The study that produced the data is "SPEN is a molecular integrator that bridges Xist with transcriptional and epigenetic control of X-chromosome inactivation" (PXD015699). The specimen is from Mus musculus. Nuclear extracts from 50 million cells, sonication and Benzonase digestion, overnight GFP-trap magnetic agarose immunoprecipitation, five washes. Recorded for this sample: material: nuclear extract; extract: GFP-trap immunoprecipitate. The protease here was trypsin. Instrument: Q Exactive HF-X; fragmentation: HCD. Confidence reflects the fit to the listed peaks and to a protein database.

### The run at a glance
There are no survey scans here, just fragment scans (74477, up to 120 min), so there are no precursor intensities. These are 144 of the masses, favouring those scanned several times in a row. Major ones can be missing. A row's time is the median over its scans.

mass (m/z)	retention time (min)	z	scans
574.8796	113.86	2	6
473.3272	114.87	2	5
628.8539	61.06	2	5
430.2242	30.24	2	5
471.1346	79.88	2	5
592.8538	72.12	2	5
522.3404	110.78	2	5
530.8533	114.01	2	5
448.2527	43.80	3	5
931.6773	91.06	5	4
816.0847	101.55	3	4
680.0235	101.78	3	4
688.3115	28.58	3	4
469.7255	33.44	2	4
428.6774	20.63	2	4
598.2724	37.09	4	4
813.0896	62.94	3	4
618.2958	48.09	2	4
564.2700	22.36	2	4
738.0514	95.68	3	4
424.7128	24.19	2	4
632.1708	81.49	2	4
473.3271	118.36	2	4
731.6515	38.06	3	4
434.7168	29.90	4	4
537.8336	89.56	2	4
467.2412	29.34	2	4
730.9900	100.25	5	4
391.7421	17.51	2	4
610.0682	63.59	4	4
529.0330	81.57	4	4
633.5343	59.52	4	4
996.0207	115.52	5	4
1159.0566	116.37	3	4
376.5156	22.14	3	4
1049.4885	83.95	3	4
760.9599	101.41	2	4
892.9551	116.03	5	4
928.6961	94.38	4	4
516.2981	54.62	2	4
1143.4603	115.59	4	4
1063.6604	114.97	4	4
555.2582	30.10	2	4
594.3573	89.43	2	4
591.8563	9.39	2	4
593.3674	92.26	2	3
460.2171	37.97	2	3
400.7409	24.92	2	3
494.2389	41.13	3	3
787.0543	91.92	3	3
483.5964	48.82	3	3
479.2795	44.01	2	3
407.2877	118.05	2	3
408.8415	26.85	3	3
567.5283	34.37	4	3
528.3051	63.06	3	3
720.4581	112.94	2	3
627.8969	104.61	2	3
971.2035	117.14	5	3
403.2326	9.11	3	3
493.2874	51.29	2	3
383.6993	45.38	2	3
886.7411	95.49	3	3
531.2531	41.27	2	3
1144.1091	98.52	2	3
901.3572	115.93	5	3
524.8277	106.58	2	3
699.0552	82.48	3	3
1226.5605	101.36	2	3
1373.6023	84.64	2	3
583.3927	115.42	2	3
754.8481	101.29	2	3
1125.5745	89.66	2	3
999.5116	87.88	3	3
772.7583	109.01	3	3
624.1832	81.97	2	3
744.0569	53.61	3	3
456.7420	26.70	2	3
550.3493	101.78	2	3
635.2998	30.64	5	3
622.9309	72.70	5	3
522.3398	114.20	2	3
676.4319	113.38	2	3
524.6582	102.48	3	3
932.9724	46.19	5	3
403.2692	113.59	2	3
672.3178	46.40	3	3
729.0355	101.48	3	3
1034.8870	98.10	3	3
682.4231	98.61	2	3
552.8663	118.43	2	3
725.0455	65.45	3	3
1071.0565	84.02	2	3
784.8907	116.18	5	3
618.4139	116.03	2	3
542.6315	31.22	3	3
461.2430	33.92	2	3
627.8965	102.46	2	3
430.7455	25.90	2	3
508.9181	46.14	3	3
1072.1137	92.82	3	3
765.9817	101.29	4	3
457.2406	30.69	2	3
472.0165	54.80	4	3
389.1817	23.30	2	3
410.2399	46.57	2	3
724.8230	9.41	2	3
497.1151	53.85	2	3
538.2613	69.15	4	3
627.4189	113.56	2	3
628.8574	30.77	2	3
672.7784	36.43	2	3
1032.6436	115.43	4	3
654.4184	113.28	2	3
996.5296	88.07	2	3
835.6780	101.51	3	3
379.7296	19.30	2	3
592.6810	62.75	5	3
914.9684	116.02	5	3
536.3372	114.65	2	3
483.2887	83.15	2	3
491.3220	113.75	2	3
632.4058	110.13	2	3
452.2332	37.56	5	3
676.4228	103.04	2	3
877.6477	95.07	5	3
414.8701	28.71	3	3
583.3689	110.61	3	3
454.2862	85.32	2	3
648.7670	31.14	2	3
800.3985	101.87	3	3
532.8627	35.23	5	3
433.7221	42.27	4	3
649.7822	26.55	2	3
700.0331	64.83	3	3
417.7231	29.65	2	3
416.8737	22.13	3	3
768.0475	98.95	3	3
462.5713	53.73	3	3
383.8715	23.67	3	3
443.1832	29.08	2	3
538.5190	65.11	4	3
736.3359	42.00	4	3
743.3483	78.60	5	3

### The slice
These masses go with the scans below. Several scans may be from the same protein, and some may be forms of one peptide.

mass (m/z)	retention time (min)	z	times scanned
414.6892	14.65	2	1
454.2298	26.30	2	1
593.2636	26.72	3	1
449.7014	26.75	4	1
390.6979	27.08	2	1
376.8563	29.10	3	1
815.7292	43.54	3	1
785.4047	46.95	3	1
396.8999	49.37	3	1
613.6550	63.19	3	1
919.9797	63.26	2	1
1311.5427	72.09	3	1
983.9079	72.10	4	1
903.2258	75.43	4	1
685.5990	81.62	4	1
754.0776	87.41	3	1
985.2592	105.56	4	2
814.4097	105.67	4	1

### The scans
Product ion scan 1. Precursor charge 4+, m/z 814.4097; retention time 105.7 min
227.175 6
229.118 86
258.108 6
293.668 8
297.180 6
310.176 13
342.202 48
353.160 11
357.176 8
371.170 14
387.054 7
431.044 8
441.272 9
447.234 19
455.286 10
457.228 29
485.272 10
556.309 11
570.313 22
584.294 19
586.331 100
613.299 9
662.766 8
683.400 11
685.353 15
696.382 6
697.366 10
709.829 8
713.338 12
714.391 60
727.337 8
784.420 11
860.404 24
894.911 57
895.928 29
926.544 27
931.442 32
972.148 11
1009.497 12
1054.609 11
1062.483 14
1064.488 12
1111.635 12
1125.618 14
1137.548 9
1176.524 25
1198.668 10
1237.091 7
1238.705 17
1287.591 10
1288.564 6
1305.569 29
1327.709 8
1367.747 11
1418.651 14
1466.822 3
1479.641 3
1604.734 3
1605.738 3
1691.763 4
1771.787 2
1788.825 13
Fragment ions: 227.175: LL internal, 229.118: b2, 258.108: QE internal, 310.176: y2, 342.202: b3, 353.160: PSW-H2O internal, 357.176: QEV internal, 371.170: PSW internal, 441.272: DLLV internal, 447.234: y3, 455.286: LLDL internal, 457.228: b4, 485.272: KQEV internal, 570.313: b5, 584.294: y4, 613.299: PSWLE internal, 683.400: b6, 709.829: y11^2, 713.338: y5, 727.337: PSWLEN internal, 860.404: y6, 894.911: y14^2, 931.442: y7, 1062.483: y8, 1064.488: y17-NH3^2, 1176.524: y9, 1237.091: y20^2, 1238.705: b11, 1305.569: y10, 1367.747: b12, 1418.651: y11, 1466.822: b13, 1604.734: y12, 1605.738: y12 M+1, 1691.763: y13, 1771.787: y14-NH3, 1788.825: y14
Assignment: DLLDLLVEAKQEVPSWLENMAFEHHYK
Confidence: confident, 99%

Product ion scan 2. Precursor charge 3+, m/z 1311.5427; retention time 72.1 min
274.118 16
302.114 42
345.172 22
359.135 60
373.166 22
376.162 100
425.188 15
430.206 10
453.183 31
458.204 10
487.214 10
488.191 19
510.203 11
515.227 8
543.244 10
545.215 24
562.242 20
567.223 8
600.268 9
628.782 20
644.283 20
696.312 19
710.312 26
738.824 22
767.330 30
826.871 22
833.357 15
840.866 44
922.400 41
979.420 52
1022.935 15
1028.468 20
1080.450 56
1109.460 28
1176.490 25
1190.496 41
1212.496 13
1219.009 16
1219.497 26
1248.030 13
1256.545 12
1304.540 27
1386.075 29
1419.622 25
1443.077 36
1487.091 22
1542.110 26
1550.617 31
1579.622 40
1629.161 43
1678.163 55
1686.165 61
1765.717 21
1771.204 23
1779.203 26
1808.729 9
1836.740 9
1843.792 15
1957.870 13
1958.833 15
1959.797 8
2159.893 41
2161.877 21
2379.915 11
Fragment ions: 274.118: DW-CO internal, 302.114: DW internal, 345.172: WW-CO internal, 359.135: y3-NH3, 373.166: WW internal, 376.162: y3, 425.188: a6, 453.183: b6, 458.204: GVDW internal, 488.191: DWW internal, 510.203: b7, 543.244: b13^2, 545.215: y4-NH3, 562.242: y4, 567.223: b8, 600.268: b15^2, 628.782: b16^2, 710.312: b17^2, 738.824: b18^2, 767.330: b19^2, 833.357: y7, 840.866: b20^2, 922.400: b21^2, 979.420: b22^2, 1022.935: b23^2, 1028.468: b12, 1080.450: b24^2, 1190.496: b26^2, 1219.009: b27^2, 1256.545: b16, 1304.540: b29^2, 1386.075: b30^2, 1419.622: b17, 1443.077: b31^2, 1542.110: b33-NH3^2, 1550.617: b33^2, 1686.165: b36^2, 1779.203: b37^2, 1843.792: b21, 1957.870: b22, 2159.893: b24
Assignment: SGGGGHGGSR(+14.02)GFGGGGYGGFYNSDGYGGNYNSQGVDWWGN
Confidence: confident, 98%

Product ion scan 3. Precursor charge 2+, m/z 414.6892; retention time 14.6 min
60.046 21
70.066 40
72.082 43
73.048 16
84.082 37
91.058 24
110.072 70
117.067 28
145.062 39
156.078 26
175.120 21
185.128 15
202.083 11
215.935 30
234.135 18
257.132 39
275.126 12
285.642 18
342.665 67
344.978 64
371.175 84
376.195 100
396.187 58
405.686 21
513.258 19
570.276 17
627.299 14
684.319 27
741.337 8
Fragment ions: 60.046: a1, 110.072: H immonium, 117.067: a2, 145.062: b2, 175.120: y1, 202.083: b3, 257.132: y5^2, 285.642: y6^2, 342.665: y8^2, 371.175: y9^2, 376.195: y4, 405.686: p-H2O^2, 513.258: y5, 570.276: y6, 627.299: y7, 684.319: y8, 741.337: y9
Assignment: SGGGGHGGSR
Confidence: confident, 99%

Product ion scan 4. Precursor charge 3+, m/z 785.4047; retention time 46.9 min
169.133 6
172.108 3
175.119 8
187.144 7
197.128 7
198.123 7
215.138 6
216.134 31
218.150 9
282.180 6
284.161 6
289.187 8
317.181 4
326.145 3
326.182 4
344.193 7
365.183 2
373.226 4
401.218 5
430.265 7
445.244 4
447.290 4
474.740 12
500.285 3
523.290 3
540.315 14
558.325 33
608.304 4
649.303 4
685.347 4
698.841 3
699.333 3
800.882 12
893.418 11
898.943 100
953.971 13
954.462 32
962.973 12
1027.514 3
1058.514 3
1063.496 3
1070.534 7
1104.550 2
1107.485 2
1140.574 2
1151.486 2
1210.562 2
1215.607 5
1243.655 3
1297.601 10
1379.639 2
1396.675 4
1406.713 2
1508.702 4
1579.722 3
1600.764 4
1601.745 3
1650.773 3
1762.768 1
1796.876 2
Fragment ions: 187.144: a2, 197.128: b2-H2O, 198.123: SK-H2O internal, 215.138: b2, 216.134: SK internal, 218.150: y2, 284.161: b3-H2O, 289.187: y3, 317.181: TSK internal, 326.182: SKQ-H2O internal, 344.193: SKQ internal, 401.218: PVGF internal, 430.265: b4, 474.740: y9^2, 500.285: PVGFV internal, 540.315: b5-H2O, 558.325: b5, 649.303: y12^2, 698.841: y13^2, 800.882: y15^2, 898.943: y17^2, 953.971: y18-H2O^2, 954.462: y18-NH3^2, 962.973: y18^2, 1063.496: y10, 1070.534: y20^2, 1104.550: b21^2, 1210.562: y11, 1297.601: y12, 1379.639: y13-NH3, 1396.675: y13, 1600.764: y15, 1796.876: y17
Assignment: LTSKQPVGFVSFDSRSEAEAAK
Confidence: confident, 99%

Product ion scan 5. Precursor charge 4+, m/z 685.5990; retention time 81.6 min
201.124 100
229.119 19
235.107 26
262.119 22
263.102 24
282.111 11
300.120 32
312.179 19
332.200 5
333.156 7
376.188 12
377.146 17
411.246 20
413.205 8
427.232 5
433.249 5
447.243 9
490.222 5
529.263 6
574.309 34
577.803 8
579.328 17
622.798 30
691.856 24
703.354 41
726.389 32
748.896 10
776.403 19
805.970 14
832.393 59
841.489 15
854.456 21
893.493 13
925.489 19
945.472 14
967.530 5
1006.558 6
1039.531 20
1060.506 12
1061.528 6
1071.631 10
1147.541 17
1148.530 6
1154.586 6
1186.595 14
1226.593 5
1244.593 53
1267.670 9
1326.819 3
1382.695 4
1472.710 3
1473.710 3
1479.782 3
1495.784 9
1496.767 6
Fragment ions: 201.124: a2, 229.119: b2, 235.107: FD-CO internal, 262.119: NF internal, 263.102: FD internal, 282.111: PSD-H2O internal, 300.120: PSD internal, 312.179: y2, 376.188: FDL internal, 377.146: NFD internal, 411.246: y3, 413.205: DLPS internal, 447.243: b8^2, 529.263: b5, 574.309: y4, 622.798: y10^2, 691.856: b12^2, 703.354: y5, 776.403: b7-H2O, 832.393: y6, 893.493: b8, 945.472: y7, 1006.558: b9, 1060.506: y8, 1147.541: y9, 1226.593: y10-H2O, 1244.593: y10, 1267.670: b11, 1382.695: b12, 1472.710: y12, 1473.710: y12 M+1, 1495.784: b13
Assignment: DISNVKHVINFDLPSDIEEYVHR
Confidence: confident, 99%

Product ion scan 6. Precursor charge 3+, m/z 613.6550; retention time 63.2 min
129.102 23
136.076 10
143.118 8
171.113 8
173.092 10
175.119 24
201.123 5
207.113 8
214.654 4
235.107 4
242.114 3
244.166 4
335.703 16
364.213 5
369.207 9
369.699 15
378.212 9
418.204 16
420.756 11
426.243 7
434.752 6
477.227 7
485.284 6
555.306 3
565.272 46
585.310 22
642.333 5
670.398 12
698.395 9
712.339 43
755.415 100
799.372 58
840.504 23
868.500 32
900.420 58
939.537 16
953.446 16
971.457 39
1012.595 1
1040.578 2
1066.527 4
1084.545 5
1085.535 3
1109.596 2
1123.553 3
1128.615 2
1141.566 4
Fragment ions: 143.118: LG-CO internal, 171.113: LG internal, 173.092: AT internal, 175.119: y1, 207.113: SF-CO internal, 235.107: SF internal, 369.207: b8-H2O^2, 369.699: b8-NH3^2, 378.212: b8^2, 418.204: y3, 426.243: b9-NH3^2, 434.752: b9^2, 477.227: y8-H2O^2, 555.306: b12-H2O^2, 565.272: y4, 585.310: b6, 670.398: a7, 698.395: b7, 712.339: y5, 755.415: b8, 799.372: y6, 840.504: a9, 868.500: b9, 900.420: y7, 939.537: b10, 953.446: y8-H2O, 971.457: y8, 1012.595: a11, 1040.578: b11, 1066.527: y9-H2O, 1084.545: y9, 1109.596: b12-H2O, 1123.553: y10-H2O, 1141.566: y10
Assignment: TGRVGNLGLATSFFNER
Confidence: confident, 99%

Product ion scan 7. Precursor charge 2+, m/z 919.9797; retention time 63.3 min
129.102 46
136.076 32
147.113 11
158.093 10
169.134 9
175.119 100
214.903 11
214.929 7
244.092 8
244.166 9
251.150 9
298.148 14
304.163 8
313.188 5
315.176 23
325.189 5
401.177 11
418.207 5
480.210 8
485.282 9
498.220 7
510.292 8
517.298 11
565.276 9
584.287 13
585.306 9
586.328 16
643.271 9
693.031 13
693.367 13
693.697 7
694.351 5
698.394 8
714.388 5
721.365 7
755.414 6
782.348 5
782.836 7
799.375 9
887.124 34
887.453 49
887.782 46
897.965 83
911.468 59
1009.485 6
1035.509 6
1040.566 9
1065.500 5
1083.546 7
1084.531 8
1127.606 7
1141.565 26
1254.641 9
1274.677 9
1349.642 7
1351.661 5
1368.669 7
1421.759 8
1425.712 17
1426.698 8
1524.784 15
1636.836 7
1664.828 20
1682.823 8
Same neutral mass as scan 6, in a different charge state and at about the same time. Shared peaks include scan 6's b8, b11, y1, y3, y4, y6, y9 and y10.
Fragment ions: 158.093: y1-NH3, 175.119: y1, 244.092: NE internal, 298.148: b3-NH3, 304.163: y2, 315.176: b3, 401.177: y3-NH3, 418.207: y3, 565.276: y4, 585.306: b6, 698.394: b7, 755.414: b8, 782.348: y6-NH3, 799.375: y6, 911.468: p-NH3^2, 1040.566: b11, 1084.531: y9, 1127.606: b12, 1141.565: y10, 1254.641: y11, 1274.677: b13, 1351.661: y12-NH3, 1368.669: y12, 1421.759: b14, 1425.712: y13, 1524.784: y14, 1636.836: a16, 1664.828: b16
Assignment: TGRVGNLGLATSFFNER
Confidence: confident, 99%

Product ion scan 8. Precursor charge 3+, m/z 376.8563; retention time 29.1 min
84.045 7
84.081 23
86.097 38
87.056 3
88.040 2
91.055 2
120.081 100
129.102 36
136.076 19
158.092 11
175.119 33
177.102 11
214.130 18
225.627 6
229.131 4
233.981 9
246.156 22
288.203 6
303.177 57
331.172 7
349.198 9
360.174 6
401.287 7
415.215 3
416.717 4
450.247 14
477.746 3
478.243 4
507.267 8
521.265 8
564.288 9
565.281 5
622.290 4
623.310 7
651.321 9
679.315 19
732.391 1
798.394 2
Fragment ions: 120.081: F immonium, 158.092: y1-NH3, 175.119: y1, 225.627: y4^2, 229.131: y2-NH3, 246.156: y2, 303.177: y3, 331.172: b3, 450.247: y4, 477.746: y9^2, 478.243: b4, 507.267: y5, 521.265: y10^2, 564.288: y6, 622.290: b6, 651.321: y7, 679.315: b7, 798.394: y8
Assignment: SSRFSGGFGAR
Confidence: confident, 99%

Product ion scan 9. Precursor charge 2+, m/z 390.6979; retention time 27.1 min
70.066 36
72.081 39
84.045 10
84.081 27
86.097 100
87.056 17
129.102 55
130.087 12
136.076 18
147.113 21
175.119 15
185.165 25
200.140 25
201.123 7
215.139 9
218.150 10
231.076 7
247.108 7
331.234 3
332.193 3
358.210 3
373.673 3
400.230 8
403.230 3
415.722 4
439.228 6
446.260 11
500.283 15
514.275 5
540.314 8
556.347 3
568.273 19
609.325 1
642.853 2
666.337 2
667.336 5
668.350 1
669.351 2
Fragment ions: 84.081: K-NH3 immonium, 86.097: L/I immonium, 87.056: a1, 129.102: y1-H2O, 130.087: y1-NH3, 136.076: Y immonium, 147.113: y1, 200.140: y2-H2O, 201.123: y2-NH3, 218.150: y2, 331.234: y3, 446.260: y4, 609.325: y5
Assignment: NGYDLAK
Confidence: confident, 99%

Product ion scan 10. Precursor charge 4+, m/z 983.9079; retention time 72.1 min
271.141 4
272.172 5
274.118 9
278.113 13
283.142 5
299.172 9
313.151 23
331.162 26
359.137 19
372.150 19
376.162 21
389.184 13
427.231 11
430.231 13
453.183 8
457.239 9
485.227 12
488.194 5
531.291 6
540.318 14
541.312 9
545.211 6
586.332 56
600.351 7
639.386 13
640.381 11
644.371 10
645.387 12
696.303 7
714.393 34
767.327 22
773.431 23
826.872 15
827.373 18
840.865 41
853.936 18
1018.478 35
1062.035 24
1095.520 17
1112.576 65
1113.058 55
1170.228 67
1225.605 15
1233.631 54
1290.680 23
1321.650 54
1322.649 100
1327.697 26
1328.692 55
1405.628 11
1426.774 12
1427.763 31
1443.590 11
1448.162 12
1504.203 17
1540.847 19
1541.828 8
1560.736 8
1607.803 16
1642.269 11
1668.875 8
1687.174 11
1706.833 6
Same neutral mass as scan 2, in a different charge state and at about the same time. Shared peaks include that scan's b6, b19^2, b20^2 and y3.
Fragment ions: 359.137: y3-NH3, 376.162: y3, 453.183: b6, 545.211: y4-NH3, 767.327: b19^2, 840.865: b20^2
Assignment: SGGGGHGGSR(+14.02)GFGGGGYGGFYNSDGYGGNYNSQGVDWWGN
Confidence: tentative, 60%

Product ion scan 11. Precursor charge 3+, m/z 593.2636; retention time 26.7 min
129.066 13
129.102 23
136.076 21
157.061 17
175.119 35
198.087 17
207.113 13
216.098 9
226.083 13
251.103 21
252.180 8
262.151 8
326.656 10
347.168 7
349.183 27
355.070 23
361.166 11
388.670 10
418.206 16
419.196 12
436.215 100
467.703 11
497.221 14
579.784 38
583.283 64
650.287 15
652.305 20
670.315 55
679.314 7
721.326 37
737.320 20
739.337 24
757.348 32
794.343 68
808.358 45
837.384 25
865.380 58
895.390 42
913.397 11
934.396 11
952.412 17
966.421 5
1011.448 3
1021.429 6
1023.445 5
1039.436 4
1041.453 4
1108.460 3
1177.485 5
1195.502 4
Fragment ions: 129.066: GA internal, 136.076: Y immonium, 157.061: SS(-18.01) internal, 175.119: y1, 198.087: QS-H2O internal, 216.098: QS internal, 251.103: a2, 262.151: y2, 326.656: y6-H2O^2, 349.183: y3, 388.670: b7-H2O^2, 418.206: y4-H2O, 436.215: y4, 467.703: b9-H2O^2, 583.283: y5, 650.287: b5, 652.305: y6-H2O, 670.315: y6, 737.320: b6, 739.337: y7-H2O, 757.348: y7, 794.343: b7, 808.358: y8-H2O, 837.384: a8, 865.380: b8, 895.390: y9-H2O, 913.397: y9, 934.396: b9-H2O, 952.412: b9, 966.421: y10-H2O, 1021.429: b10, 1023.445: y11-H2O, 1041.453: y11, 1108.460: b11, 1177.485: b12-H2O, 1195.502: b12
Assignment: DYRQSSGASS(-18.01)SSFSSSR
Confidence: tentative, 45%
Could also be: DYRQSSGASSS(-18.01)SFSSSR - doubtful, 20%; DYRQSSGAS(-18.01)SSSFSSSR - doubtful, 15%; DYRQSSGASSSS(-18.01)FSSSR - doubtful, 10%

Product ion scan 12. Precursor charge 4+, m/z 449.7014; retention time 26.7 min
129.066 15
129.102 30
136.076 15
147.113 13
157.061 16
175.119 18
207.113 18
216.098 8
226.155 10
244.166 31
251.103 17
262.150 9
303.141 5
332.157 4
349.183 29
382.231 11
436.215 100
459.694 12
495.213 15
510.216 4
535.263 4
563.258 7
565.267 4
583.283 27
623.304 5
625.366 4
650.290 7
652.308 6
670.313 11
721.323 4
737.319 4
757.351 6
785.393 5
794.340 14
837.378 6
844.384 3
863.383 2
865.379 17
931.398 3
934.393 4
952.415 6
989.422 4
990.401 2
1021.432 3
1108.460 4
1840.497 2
Fragment ions: 129.066: GA internal, 136.076: Y immonium, 175.119: y1, 216.098: QS internal, 251.103: a2, 262.150: y2, 332.157: y3-NH3, 349.183: y3, 436.215: y4, 535.263: a4, 563.258: b4, 565.267: y5-H2O, 583.283: y5, 650.290: b5, 652.308: y6-H2O, 670.313: y6, 737.319: b6, 757.351: y7, 794.340: b7, 844.384: y8, 865.379: b8, 931.398: y9, 934.393: b9-H2O, 952.415: b9, 1021.432: b10-H2O, 1108.460: b11-H2O
Assignment: DYRQSSGASSSSFSSSR
Confidence: confident, 99%

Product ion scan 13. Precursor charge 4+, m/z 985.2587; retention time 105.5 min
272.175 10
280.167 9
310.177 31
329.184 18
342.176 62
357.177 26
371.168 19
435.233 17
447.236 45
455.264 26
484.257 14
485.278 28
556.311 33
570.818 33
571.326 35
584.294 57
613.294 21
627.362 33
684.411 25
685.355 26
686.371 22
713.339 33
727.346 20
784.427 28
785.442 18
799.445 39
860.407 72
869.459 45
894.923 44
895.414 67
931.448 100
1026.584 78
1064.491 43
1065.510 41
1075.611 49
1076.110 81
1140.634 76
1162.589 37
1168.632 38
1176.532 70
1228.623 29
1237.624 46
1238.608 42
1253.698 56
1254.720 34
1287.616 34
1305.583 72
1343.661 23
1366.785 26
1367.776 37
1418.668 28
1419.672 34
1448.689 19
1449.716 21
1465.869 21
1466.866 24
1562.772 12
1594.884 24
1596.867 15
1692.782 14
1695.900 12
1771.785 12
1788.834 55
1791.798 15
Against scan 1, this peptide measures about 683.40 Da heavier. Recurring here: that scan's y5, y6, y7, y9, y10, y11, y14 and y14^2. Shifted by that mass: scan 1's b4 to 1140.634 (b10 here), b5 to 1253.698 (b11 here), b6 to 1366.785 (b12 here).
Fragment ions: 310.177: y2, 329.184: NIT internal, 342.176: b3, 357.177: y5^2, 447.236: y3, 455.264: b4, 484.257: PSWL internal, 485.278: KQEV internal, 556.311: b5, 570.818: b10^2, 571.326: b10^2 M+1, 584.294: y4, 627.362: b11^2, 684.411: b6, 713.339: y5, 727.346: PSWLEN internal, 799.445: b7, 860.407: y6, 894.923: y14^2, 931.448: y7, 1064.491: y17-NH3^2, 1075.611: b19^2, 1076.110: b19^2 M+1, 1140.634: b10, 1176.532: y9, 1237.624: y31^3, 1253.698: b11, 1305.583: y10, 1366.785: b12, 1418.668: y11, 1419.672: y11 M+1, 1448.689: y24-NH3^2, 1465.869: b13, 1466.866: b13 M+1, 1594.884: b14, 1771.785: y14-NH3, 1788.834: y14
Assignment: NINITKDLLDLLVEAKQEVPSWLENMAFEHHYK
Confidence: confident, 99%

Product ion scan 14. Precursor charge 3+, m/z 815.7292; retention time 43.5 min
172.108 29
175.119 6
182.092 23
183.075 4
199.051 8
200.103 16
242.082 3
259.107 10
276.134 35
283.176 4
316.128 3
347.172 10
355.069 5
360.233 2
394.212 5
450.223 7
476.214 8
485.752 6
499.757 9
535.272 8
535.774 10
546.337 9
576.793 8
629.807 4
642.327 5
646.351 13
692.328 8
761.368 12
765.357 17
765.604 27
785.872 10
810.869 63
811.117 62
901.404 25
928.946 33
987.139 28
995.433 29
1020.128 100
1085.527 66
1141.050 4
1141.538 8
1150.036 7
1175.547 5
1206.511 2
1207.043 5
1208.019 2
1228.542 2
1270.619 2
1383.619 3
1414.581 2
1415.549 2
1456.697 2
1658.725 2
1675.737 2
Fragment ions: 259.107: b2-NH3, 276.134: b2, 347.172: b3, 394.212: y6^2, 476.214: b4, 928.946: y16^2, 1085.527: y19^2, 1150.036: b20^2, 1175.547: y10, 1456.697: b13
Assignment: FQAEIPDRLAEGESDNRNQQK
Confidence: fairly confident, 90%

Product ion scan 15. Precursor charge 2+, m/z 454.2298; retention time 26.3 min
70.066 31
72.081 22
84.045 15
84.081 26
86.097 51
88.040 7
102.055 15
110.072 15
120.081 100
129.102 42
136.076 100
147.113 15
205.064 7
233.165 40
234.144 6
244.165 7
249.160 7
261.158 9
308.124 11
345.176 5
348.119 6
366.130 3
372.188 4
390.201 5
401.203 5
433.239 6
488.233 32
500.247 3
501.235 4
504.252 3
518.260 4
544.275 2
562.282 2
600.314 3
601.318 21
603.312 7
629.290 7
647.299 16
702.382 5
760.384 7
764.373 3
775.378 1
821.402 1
Fragment ions: 84.045: E-H2O immonium, 84.081: K-NH3 immonium, 86.097: L/I immonium, 102.055: E immonium, 120.081: F immonium, 129.102: y1-H2O, 147.113: y1, 233.165: a2, 261.158: b2, 372.188: b3-H2O, 390.201: b3, 500.247: y4-H2O, 501.235: y4-NH3, 504.252: b4, 518.260: y4, 629.290: y5-H2O, 647.299: y5, 760.384: y6
Assignment: FIENQEK
Confidence: confident, 99%

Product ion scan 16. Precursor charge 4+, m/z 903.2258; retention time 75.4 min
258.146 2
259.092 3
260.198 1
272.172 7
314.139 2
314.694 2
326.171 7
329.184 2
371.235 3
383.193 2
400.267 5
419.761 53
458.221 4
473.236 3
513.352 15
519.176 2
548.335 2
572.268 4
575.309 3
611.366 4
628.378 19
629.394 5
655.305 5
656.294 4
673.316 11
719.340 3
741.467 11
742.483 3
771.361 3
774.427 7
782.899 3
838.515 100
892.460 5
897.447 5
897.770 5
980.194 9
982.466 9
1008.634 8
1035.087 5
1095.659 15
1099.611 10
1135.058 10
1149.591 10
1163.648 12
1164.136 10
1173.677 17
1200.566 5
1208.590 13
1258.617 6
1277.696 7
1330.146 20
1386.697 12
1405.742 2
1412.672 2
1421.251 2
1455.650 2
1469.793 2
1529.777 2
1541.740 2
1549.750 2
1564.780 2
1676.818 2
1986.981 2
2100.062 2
Fragment ions: 258.146: EK internal, 259.092: EE internal, 272.172: y2, 314.694: y5^2, 326.171: PLD internal, 329.184: b3, 371.235: y6^2, 400.267: y3, 419.761: y7^2, 458.221: b4, 473.236: KENT internal, 513.352: y4, 548.335: y10^2, 572.268: b5, 628.378: y5, 655.305: b6-H2O, 656.294: b6-NH3, 673.316: b6, 719.340: b19^3, 741.467: y6, 771.361: b14^2, 838.515: y7, 1008.634: y9, 1035.087: y18^2, 1095.659: y10, 1099.611: y19^2, 1135.058: b20^2, 1163.648: y20^2, 1208.590: b21^2, 1330.146: b24^2, 1386.697: b25^2, 1412.672: b13
Assignment: AEKENTPSEANLQEEEVRTLFVSGLPLDIKPR
Confidence: confident, 99%

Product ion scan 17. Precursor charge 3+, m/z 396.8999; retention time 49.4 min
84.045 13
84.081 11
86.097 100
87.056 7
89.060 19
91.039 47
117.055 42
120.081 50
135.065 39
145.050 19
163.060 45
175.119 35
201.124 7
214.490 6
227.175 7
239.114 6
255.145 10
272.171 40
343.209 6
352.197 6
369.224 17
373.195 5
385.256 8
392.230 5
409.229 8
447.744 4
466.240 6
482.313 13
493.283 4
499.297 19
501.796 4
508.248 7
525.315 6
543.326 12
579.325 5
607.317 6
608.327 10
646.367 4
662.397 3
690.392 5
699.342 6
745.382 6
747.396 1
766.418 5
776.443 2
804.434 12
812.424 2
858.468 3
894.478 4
Fragment ions: 84.045: Q-NH3 immonium, 86.097: L/I immonium, 175.119: y1, 255.145: y2-NH3, 272.171: y2, 385.256: y3, 482.313: y4, 776.443: a7, 804.434: b7
Assignment: PRDQLPPLPR
Confidence: doubtful, 25%

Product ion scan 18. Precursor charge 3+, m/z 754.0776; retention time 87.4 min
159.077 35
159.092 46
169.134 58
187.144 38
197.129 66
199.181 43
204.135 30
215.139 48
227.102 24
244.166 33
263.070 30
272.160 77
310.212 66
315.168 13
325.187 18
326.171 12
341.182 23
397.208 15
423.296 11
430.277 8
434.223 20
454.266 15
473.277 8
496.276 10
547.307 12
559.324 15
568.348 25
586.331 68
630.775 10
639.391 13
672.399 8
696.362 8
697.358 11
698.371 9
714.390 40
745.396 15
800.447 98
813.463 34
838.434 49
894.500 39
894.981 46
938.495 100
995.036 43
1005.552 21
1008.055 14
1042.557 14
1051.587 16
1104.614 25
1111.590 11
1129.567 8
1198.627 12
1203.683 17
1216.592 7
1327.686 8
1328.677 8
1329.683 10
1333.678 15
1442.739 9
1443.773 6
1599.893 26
Fragment ions: 159.077: b2, 159.092: W immonium, 204.135: y2, 244.166: a3, 272.160: b3, 315.168: y3-H2O, 434.223: y4, 454.266: b5-H2O, 547.307: y5, 745.396: y14^2, 838.434: y15^2, 894.981: y16^2, 938.495: y17^2, 995.036: y18^2, 1051.587: y19^2, 1333.678: y13
Assignment: SALLSIWRPSSDLSSLLTEGK
Confidence: confident, 99%

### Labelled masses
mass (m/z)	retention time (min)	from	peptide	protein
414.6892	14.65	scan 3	SGGGGHGGSR	Ddx3x
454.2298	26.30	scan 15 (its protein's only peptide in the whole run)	FIENQEK	Brd10 (rests on one peptide)
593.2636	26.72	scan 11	DYRQSSGASS(-18.01)SSFSSSR (site uncertain)	Ddx3x
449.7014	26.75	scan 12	DYRQSSGASSSSFSSSR	Ddx3x
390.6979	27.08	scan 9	NGYDLAK	Mta2
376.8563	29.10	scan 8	SSRFSGGFGAR	Ddx3x
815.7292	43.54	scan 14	FQAEIPDRLAEGESDNRNQQK	Mta2
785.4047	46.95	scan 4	LTSKQPVGFVSFDSRSEAEAAK	Rbpms
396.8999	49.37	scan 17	PRDQLPPLPR (only a guess)	-
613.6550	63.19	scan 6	TGRVGNLGLATSFFNER	Ddx3x (or a close relative)
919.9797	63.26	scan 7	TGRVGNLGLATSFFNER	Ddx3x (or a close relative)
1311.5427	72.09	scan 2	SGGGGHGGSR(+14.02)GFGGGGYGGFYNSDGYGGNYNSQGVDWWGN	Ddx3x
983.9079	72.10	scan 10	SGGGGHGGSR(+14.02)GFGGGGYGGFYNSDGYGGNYNSQGVDWWGN (uncertain)	Ddx3x, if the peptide is right
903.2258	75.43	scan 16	AEKENTPSEANLQEEEVRTLFVSGLPLDIKPR	Rbpms
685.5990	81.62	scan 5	DISNVKHVINFDLPSDIEEYVHR	Ddx3x (or a close relative)
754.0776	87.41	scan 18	SALLSIWRPSSDLSSLLTEGK	Brca2
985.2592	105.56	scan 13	NINITKDLLDLLVEAKQEVPSWLENMAFEHHYK	Ddx3x (or a close relative)
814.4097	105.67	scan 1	DLLDLLVEAKQEVPSWLENMAFEHHYK	Ddx3x (or a close relative)

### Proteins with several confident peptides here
- Scans 1, 2, 3, 5, 6, 7, 8, 11, 12 and 13: 8 peptides of ATP-dependent RNA helicase DDX3X (Ddx3x, Q62167). These scans cover residues 506-528, 532-581, 590-617 and 623-662 of its 662 residues. 4 of the peptides could also come from a close relative. Scan 10 may belong here too.
- Scans 4 and 16: 2 peptides of RNA-binding protein with multiple splicing (Rbpms, Q9WVB0). These scans cover residues 7-38 and 57-78 of its 197 residues.
- Scans 9 and 14: 2 peptides of Metastasis-associated protein MTA2 (Mta2, Q9R190). These scans cover residues 153-173 and 241-247 of its 668 residues.